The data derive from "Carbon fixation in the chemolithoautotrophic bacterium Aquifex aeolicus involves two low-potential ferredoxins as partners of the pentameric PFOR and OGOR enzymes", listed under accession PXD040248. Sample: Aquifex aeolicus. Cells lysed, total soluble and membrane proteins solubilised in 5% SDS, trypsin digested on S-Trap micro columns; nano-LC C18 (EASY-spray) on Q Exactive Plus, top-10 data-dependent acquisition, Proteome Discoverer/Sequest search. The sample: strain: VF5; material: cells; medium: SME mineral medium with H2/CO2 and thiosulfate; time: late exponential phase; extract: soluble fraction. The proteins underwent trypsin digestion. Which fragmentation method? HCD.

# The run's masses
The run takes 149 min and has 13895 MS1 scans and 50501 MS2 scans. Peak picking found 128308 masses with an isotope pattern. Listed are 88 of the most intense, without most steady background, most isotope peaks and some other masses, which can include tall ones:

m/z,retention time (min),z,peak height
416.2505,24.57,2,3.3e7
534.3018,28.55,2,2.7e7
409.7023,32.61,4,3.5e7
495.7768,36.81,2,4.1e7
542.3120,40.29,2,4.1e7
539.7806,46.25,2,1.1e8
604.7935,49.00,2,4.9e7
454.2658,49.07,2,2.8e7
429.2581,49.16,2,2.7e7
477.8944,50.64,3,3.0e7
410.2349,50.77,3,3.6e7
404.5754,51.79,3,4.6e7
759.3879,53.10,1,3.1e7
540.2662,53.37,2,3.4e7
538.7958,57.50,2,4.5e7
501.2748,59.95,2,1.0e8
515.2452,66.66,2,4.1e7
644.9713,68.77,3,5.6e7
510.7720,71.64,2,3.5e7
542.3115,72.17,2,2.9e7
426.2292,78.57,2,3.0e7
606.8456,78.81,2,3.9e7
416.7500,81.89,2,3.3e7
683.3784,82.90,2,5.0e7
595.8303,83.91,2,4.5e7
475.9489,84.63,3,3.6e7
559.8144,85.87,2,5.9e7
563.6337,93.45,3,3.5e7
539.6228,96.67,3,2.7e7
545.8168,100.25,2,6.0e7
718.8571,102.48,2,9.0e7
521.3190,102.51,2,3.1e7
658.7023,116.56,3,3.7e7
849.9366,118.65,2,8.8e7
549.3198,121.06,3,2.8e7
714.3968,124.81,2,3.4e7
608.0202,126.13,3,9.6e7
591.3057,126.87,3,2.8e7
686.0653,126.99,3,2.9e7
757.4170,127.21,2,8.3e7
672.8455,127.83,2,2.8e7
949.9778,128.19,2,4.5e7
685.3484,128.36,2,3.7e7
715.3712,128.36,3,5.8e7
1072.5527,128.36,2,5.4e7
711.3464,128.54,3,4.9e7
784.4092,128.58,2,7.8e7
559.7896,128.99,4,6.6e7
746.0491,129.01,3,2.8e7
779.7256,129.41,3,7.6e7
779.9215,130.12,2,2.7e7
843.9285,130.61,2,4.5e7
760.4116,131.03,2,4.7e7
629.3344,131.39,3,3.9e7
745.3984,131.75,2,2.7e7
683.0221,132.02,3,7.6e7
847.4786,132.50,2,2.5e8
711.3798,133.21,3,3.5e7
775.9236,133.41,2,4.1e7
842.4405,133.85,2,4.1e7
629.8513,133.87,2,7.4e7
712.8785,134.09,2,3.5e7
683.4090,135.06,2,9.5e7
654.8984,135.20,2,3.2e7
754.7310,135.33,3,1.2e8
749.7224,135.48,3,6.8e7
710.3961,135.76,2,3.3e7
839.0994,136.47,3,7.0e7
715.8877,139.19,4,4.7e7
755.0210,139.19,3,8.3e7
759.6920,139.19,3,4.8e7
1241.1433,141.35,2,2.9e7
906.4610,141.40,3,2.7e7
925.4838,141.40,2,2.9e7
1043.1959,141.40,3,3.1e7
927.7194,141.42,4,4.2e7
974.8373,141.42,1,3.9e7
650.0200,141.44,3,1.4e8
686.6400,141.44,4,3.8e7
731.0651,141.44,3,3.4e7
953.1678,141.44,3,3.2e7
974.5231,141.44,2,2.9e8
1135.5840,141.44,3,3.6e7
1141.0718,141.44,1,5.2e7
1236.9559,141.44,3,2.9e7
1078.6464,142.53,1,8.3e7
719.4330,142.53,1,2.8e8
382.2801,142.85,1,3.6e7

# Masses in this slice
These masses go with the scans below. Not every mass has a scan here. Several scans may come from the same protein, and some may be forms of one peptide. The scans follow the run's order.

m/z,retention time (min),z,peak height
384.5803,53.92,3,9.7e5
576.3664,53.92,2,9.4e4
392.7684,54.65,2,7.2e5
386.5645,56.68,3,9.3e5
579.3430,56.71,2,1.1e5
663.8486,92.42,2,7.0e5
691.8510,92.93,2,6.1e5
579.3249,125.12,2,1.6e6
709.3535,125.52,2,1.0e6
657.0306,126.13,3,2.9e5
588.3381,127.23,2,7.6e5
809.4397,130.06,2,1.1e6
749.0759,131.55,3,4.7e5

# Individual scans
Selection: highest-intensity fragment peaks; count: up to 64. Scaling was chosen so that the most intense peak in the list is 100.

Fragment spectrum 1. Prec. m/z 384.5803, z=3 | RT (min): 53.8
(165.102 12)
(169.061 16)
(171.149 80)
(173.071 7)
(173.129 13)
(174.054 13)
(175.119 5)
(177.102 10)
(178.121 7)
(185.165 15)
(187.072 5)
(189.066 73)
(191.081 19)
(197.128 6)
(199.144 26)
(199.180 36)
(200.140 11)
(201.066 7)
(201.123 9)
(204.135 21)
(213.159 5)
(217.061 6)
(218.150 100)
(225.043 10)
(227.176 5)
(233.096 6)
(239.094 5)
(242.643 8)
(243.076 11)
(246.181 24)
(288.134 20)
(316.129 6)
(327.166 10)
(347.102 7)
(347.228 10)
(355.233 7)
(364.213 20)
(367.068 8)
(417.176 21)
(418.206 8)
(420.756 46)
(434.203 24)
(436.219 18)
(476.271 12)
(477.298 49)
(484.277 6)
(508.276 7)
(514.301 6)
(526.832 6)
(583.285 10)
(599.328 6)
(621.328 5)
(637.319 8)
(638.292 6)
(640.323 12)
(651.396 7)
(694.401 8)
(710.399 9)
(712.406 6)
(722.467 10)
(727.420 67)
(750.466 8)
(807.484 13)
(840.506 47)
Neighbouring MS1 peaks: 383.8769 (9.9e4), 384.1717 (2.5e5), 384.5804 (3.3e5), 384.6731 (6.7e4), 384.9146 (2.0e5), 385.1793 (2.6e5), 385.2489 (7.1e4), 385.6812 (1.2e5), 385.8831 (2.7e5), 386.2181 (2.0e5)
Proposed sequence: VVIIGRPNVGK
Chance of being right: 98%
From: GTPase Der (der, O67749)
Assigned peaks: 171.149 = a2; 199.144 = b2; 204.135 = y2; 364.213 = y7²⁺; 420.756 = y8²⁺; 477.298 = y9²⁺; 514.301 = y5; 526.832 = y10²⁺; 710.399 = y7-NH3; 727.420 = y7; 840.506 = y8

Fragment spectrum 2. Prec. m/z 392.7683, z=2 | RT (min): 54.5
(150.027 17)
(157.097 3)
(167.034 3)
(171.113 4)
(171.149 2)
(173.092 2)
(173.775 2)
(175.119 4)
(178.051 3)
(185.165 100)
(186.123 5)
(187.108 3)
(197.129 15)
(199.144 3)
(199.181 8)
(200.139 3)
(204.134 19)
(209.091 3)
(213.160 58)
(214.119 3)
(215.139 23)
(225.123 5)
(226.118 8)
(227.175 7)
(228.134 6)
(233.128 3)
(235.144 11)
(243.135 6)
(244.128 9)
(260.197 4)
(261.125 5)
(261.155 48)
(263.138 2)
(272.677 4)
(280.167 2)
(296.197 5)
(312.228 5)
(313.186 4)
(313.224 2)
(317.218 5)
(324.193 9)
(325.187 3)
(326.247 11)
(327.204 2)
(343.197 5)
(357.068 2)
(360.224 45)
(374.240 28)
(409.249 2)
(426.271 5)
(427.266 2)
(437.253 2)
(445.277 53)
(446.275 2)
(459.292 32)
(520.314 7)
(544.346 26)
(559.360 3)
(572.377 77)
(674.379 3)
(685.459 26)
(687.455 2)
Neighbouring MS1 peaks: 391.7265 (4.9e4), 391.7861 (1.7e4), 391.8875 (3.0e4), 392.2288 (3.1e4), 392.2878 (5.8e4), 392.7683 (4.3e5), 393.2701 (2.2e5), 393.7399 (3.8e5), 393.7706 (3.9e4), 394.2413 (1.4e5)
Proposed sequence: VLLVVNK
Chance of being right: 99%
From: GTPase Der (der, O67749)
Assigned peaks: 171.149 = internal VV-CO; 185.165 = a2; 186.123 = internal VN-CO; 199.144 = internal VV; 199.181 = internal LL-CO; 213.160 = b2; 214.119 = internal VN; 227.175 = internal LL; 244.128 = y2-NH3; 261.155 = y2; 312.228 = internal LVV; 313.186 = internal VVN; 326.247 = b3; 343.197 = y3-NH3; 360.224 = y3; 426.271 = internal LVVN; 459.292 = y4; 572.377 = y5; 685.459 = y6
Probably mixed in: ELVAGLGK (2+, m/z 393.74): 204.134 = y2; 243.135 = b2; 317.218 = y3; 374.240 = y4; 445.277 = y5; 544.346 = y6

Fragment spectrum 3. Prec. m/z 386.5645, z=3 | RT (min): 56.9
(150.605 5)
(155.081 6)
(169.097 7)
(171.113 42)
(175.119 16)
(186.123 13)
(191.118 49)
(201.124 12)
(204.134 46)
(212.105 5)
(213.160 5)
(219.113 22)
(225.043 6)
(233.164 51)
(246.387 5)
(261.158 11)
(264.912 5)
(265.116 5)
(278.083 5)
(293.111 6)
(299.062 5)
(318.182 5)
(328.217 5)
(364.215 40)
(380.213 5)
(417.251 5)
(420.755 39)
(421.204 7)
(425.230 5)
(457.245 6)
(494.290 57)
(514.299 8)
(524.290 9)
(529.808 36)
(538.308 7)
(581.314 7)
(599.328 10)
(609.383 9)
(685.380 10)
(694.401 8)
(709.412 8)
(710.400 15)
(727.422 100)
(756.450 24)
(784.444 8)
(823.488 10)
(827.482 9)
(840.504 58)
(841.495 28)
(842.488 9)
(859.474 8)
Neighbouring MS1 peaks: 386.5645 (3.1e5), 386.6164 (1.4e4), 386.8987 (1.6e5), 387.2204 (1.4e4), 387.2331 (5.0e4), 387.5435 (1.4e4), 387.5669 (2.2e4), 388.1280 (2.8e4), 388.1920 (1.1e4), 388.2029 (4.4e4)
Proposed sequence: VAFIGRPNVGK
Chance of being right: 99%
From: GTPase Der (der, O67749)
Assigned peaks: 171.113 = b2; 186.123 = y2-H2O; 191.118 = internal AF-CO; 204.134 = y2; 212.105 = internal PN; 219.113 = internal AF; 233.164 = internal FI-CO; 261.158 = internal FI; 318.182 = b3; 364.215 = y7²⁺; 417.251 = y4; 420.755 = y8²⁺; 494.290 = y9²⁺; 514.299 = y5; 529.808 = y10²⁺; 710.400 = y7-NH3; 727.422 = y7; 840.504 = y8

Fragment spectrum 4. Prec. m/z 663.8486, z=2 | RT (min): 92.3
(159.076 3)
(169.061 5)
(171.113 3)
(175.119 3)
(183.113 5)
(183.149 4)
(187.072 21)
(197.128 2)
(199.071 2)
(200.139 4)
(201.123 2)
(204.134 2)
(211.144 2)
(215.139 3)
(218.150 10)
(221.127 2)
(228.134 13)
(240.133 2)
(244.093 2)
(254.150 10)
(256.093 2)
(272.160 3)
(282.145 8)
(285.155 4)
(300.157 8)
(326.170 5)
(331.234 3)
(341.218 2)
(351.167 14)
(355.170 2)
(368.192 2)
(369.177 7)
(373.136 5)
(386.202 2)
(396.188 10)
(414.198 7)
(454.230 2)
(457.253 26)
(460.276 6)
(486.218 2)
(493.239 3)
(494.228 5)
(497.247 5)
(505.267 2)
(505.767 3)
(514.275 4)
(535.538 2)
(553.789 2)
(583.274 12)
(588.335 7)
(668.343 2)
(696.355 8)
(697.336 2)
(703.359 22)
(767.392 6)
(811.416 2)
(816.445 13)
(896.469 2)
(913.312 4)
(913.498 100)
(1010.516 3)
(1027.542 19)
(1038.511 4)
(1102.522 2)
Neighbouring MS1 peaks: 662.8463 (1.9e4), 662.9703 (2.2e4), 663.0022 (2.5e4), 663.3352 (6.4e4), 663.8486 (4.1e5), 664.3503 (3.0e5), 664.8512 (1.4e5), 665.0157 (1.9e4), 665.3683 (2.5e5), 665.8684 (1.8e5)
Proposed sequence: EGLNPLDQEIAK
Chance of being right: 99%
From: GTPase Der (der, O67749)
Assigned peaks: 159.076 = a2; 169.061 = b2-H2O; 171.113 = internal GL; 183.149 = internal PL-CO; 187.072 = b2; 200.139 = y2-H2O; 201.123 = y2-NH3; 211.144 = internal PL; 218.150 = y2; 228.134 = internal LN; 244.093 = internal DQ; 272.160 = a3; 282.145 = b3-H2O; 285.155 = internal GLN; 300.157 = b3; 326.170 = internal PLD; 331.234 = y3; 373.136 = internal DQE; 386.202 = a4; 396.188 = b4-H2O; 414.198 = b4; 454.230 = internal PLDQ; 457.253 = y8²⁺; 460.276 = y4; 486.218 = internal LDQE; 493.239 = b5-H2O; 494.228 = b5-NH3; 505.267 = y9-H2O²⁺; 505.767 = y9-NH3²⁺; 514.275 = y9²⁺; 583.274 = internal PLDQE; 588.335 = y5; 696.355 = internal PLDQEI; 703.359 = y6; 816.445 = y7; 896.469 = y8-NH3; 913.498 = y8; 1010.516 = y9-NH3; 1027.542 = y9

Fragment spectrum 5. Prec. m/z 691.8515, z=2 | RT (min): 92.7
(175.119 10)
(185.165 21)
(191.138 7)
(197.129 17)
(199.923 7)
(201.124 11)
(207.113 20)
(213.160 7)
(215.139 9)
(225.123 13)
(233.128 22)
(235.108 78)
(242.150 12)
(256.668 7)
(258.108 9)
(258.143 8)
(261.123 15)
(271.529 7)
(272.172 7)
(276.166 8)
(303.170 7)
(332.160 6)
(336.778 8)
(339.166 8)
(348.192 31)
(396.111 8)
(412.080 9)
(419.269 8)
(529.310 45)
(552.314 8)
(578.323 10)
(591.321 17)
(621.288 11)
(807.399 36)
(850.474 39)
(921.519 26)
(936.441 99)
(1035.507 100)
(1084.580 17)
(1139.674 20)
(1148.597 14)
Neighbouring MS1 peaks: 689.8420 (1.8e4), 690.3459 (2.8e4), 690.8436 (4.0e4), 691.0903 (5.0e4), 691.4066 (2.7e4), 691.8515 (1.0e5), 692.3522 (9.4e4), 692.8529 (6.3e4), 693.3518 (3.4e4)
Proposed sequence: YAIVEDYPGVTR
Chance of being right: 99%
From: GTPase Der (der, O67749)
Assigned peaks: 175.119 = y1; 185.165 = internal IV-CO; 201.124 = internal VT; 207.113 = a2; 213.160 = internal IV; 233.128 = internal YP-CO; 235.108 = b2; 258.143 = internal GVT; 261.123 = internal YP; 276.166 = y2; 348.192 = b3; 529.310 = y5; 807.399 = y7; 936.441 = y8; 1035.507 = y9; 1148.597 = y10

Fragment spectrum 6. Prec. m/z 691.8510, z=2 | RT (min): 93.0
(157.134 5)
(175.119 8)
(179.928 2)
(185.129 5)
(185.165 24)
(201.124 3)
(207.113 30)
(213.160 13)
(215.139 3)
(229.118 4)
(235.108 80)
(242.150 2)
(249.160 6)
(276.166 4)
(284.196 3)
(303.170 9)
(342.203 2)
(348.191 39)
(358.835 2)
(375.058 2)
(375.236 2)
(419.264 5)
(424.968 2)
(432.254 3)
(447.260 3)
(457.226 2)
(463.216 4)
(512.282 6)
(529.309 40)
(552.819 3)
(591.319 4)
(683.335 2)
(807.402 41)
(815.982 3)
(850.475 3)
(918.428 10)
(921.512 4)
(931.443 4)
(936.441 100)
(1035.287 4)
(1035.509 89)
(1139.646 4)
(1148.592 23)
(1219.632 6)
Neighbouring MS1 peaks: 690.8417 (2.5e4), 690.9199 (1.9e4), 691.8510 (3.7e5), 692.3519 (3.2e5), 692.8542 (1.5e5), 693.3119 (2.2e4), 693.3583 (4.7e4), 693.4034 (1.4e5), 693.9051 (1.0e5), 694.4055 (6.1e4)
Same precursor as scan 5 and at about the same time. Recurring here: scan 5's b3, y1, y2, y5, y7, y8, y9 and y10.
Proposed sequence: YAIVEDYPGVTR
Chance of being right: 99%
From: GTPase Der (der, O67749)
Assigned peaks: 157.134 = internal AI-CO; 175.119 = y1; 185.129 = internal AI; 185.165 = internal IV-CO; 201.124 = internal VT; 207.113 = a2; 213.160 = internal IV; 229.118 = internal VE; 235.108 = b2; 276.166 = y2; 284.196 = internal AIV; 342.203 = internal IVE; 348.191 = b3; 375.236 = y3; 419.264 = a4; 432.254 = y4; 447.260 = b4; 457.226 = internal IVED; 512.282 = y5-NH3; 529.309 = y5; 683.335 = precursor-NH3²⁺; 807.402 = y7; 918.428 = y8-H2O; 936.441 = y8; 1035.509 = y9; 1148.592 = y10; 1219.632 = y11

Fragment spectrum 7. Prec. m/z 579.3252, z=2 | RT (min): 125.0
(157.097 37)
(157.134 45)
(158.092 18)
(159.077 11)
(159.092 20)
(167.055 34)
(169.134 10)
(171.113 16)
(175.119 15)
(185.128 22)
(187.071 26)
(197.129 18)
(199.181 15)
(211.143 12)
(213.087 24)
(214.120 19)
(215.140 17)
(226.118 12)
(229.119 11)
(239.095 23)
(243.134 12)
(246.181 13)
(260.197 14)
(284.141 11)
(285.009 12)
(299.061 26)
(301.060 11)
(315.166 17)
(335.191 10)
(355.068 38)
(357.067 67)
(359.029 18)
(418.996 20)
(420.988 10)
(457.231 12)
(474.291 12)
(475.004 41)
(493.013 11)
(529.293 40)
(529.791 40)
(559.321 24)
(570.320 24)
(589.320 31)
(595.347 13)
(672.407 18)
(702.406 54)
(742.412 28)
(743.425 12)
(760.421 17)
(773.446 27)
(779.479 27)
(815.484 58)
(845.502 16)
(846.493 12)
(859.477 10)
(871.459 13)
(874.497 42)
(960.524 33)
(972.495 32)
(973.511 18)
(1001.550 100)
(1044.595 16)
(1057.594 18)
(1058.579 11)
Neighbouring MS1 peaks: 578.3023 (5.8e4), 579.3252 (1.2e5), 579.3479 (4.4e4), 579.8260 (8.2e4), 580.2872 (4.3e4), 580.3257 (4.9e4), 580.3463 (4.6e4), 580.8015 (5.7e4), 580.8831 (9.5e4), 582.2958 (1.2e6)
Proposed sequence: GVGELLDEVVK
Chance of being right: 98%
From: GTPase Der (der, O67749)
Assigned peaks: 157.097 = b2; 214.120 = b3; 246.181 = y2; 457.231 = internal LDEV; 474.291 = y4; 570.320 = precursor-H2O²⁺; 589.320 = y5; 702.406 = y6; 815.484 = y7; 1001.550 = y9

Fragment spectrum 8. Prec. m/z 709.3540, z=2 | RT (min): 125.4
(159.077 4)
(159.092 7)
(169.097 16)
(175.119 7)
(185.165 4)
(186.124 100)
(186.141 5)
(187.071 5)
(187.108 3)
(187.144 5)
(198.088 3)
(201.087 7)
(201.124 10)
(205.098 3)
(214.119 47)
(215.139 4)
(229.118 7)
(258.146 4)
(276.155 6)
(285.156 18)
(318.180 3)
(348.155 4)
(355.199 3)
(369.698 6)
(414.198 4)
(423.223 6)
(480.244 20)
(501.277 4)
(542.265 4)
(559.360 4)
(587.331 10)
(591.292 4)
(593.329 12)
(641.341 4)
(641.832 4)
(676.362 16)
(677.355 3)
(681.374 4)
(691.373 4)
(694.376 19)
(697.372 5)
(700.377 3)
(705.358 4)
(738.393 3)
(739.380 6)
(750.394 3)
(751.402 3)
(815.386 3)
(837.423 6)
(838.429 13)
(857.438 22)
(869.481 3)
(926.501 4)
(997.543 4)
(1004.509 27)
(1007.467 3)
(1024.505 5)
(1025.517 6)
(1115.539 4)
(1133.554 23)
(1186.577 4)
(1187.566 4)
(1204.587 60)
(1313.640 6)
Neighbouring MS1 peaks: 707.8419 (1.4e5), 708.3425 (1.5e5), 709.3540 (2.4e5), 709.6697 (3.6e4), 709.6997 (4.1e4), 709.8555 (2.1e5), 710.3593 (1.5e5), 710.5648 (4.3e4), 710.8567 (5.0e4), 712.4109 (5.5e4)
Proposed sequence: NVAEFYTLGFEK
Chance of being right: 99%
From: GTPase Der (der, O67749)
Assigned peaks: 186.124 = a2; 187.144 = internal TL-CO; 201.087 = internal AE; 205.098 = internal GF; 214.119 = b2; 215.139 = internal TL; 258.146 = y2-H2O; 276.155 = y2; 285.156 = b3; 318.180 = internal LGF; 348.155 = internal AEF; 414.198 = b4; 423.223 = y3; 480.244 = y4; 593.329 = y5; 676.362 = y6-H2O; 677.355 = y6-NH3; 694.376 = y6; 857.438 = y7; 1004.509 = y8; 1115.539 = y9-H2O; 1133.554 = y9; 1186.577 = y10-H2O; 1187.566 = y10-NH3; 1204.587 = y10

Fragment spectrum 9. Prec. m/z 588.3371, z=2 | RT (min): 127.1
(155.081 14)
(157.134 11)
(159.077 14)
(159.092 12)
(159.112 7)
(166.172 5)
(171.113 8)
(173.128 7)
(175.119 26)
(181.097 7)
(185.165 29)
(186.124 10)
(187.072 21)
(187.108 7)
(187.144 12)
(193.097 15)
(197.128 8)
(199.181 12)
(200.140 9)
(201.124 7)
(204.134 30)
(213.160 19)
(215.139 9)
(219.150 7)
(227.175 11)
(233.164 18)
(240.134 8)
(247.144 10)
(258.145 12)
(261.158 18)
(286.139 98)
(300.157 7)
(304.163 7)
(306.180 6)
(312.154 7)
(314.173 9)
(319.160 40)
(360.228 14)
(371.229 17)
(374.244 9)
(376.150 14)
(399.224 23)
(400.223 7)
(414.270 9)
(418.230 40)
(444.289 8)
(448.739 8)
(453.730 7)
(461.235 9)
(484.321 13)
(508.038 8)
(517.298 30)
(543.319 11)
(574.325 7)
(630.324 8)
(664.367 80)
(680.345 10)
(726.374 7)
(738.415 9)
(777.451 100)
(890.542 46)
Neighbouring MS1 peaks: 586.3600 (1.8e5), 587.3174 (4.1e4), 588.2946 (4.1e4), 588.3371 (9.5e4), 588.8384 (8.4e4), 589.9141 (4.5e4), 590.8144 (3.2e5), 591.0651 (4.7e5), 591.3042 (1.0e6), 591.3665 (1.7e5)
Proposed sequence: ADVILFVVDGK
Chance of being right: 99%
From: GTPase Der (der, O67749)
Assigned peaks: 159.077 = a2; 185.165 = internal VI-CO; 186.124 = y2-H2O; 187.072 = b2; 187.108 = y2-NH3; 199.181 = internal IL-CO; 204.134 = y2; 213.160 = internal VI; 219.150 = internal FV-CO; 227.175 = internal IL; 233.164 = internal LF-CO; 247.144 = internal FV; 258.145 = a3; 261.158 = internal LF; 286.139 = b3; 314.173 = internal VVD; 319.160 = y3; 360.228 = internal LFV; 371.229 = a4; 374.244 = internal ILF; 399.224 = b4; 400.223 = y4-H2O; 418.230 = y4; 517.298 = y5; 664.367 = y6; 777.451 = y7; 890.542 = y8

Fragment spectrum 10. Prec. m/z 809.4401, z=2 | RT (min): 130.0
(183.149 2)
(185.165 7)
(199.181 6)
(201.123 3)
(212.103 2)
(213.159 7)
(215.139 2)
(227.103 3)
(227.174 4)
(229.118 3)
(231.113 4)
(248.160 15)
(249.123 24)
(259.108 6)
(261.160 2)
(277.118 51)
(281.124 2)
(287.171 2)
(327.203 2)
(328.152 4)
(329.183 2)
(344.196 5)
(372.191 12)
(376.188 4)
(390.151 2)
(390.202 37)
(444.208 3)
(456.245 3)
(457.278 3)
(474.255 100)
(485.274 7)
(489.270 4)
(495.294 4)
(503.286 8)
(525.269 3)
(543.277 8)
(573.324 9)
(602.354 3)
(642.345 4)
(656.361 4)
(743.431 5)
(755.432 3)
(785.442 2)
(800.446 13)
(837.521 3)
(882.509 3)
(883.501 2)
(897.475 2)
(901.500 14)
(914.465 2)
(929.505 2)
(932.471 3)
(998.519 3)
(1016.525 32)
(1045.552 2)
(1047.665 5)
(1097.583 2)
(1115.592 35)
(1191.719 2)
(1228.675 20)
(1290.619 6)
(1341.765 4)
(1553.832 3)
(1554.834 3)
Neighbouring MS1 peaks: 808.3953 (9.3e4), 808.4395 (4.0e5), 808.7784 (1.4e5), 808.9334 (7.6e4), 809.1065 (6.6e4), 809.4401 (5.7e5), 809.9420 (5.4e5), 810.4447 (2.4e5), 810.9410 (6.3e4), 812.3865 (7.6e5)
Proposed sequence: EFIIVDTGGLVPETK
Chance of being right: 99%
From: GTPase Der (der, O67749)
Assigned peaks: 185.165 = internal IV-CO; 199.181 = internal II-CO; 213.159 = internal IV; 227.103 = internal PE; 227.174 = internal II; 248.160 = y2; 249.123 = a2; 259.108 = b2-H2O; 261.160 = internal FI; 277.118 = b2; 327.203 = internal GGLV; 328.152 = internal PET; 329.183 = internal TGGL; 372.191 = b3-H2O; 390.202 = b3; 456.245 = y4-H2O; 474.255 = y4; 485.274 = b4-H2O; 503.286 = b4; 573.324 = y5; 602.354 = b5; 743.431 = y7; 800.446 = y8; 901.500 = y9; 914.465 = b9-H2O; 932.471 = b9; 998.519 = y10-H2O; 1016.525 = y10; 1045.552 = b10; 1097.583 = y11-H2O; 1115.592 = y11; 1228.675 = y12; 1341.765 = y13

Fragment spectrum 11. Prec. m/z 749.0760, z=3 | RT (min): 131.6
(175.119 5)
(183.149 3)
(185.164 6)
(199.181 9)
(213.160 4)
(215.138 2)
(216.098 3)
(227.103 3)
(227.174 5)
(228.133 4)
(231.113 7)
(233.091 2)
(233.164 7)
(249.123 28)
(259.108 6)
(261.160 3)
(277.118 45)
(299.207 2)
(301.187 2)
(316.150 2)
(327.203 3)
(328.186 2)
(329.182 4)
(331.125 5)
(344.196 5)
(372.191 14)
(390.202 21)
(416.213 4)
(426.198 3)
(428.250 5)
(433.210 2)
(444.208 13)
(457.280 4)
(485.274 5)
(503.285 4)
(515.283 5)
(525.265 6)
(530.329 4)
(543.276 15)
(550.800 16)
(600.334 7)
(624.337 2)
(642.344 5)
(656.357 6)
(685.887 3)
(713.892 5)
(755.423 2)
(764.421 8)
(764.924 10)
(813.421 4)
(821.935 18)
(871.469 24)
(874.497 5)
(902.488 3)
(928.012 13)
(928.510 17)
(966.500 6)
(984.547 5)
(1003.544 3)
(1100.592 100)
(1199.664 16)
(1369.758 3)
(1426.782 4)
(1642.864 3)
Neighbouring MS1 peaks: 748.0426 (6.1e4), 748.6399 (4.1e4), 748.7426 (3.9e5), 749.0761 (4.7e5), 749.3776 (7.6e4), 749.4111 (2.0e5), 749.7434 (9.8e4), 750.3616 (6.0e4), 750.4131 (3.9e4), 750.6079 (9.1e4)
Proposed sequence: EFIIVDTGGLVPETKDELIR isolated at M+1
Chance of being right: 99%
From: GTPase Der (der, O67749)
Assigned peaks: 175.119 = y1; 185.164 = internal IV-CO; 199.181 = internal II-CO; 213.160 = internal IV; 216.098 = internal TGG; 227.103 = internal PE; 227.174 = internal II; 228.133 = internal GGL; 233.164 = internal FI-CO; 249.123 = a2; 259.108 = b2-H2O; 261.160 = internal FI; 277.118 = b2; 316.150 = internal VDT; 327.203 = internal GGLV; 328.186 = internal IVD; 329.182 = internal TGGL; 331.125 = internal DTGG; 372.191 = b3-H2O; 390.202 = b3; 485.274 = b4-H2O; 503.285 = b4; 530.329 = y4; 550.800 = y9²⁺; 600.334 = y10²⁺; 713.892 = y13²⁺; 755.423 = y14-H2O²⁺; 764.421 = y14²⁺; 764.924 = y14²⁺ iso1; 813.421 = y15-NH3²⁺; 821.935 = y15²⁺; 871.469 = y16²⁺; 874.497 = y7; 928.012 = y17²⁺; 928.510 = y17²⁺ iso1; 984.547 = y18²⁺; 1003.544 = y8; 1100.592 = y9; 1199.664 = y10; 1369.758 = y12; 1426.782 = y13; 1642.864 = y15

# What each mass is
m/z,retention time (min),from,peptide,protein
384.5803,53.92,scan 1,VVIIGRPNVGK,der
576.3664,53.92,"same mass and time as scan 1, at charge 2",VVIIGRPNVGK,der
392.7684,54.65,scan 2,VLLVVNK,der
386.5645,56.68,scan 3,VAFIGRPNVGK,der
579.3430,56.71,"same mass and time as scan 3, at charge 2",VAFIGRPNVGK,der
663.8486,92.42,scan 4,EGLNPLDQEIAK,der
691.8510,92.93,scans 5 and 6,YAIVEDYPGVTR,der
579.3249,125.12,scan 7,GVGELLDEVVK,der
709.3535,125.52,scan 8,NVAEFYTLGFEK,der
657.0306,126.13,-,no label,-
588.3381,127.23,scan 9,ADVILFVVDGK,der
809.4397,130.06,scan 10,EFIIVDTGGLVPETK,der
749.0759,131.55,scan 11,EFIIVDTGGLVPETKDELIR isolated at M+1,der

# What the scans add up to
- Scans 1, 2, 3, 4, 5, 6, 7, 8, 9, 10 and 11: 10 peptides of GTPase Der (der, O67749). These scans cover residues 5-15, 27-38, 51-70, 83-105, 114-120, 129-140, 151-161 and 177-187 of its 433 residues.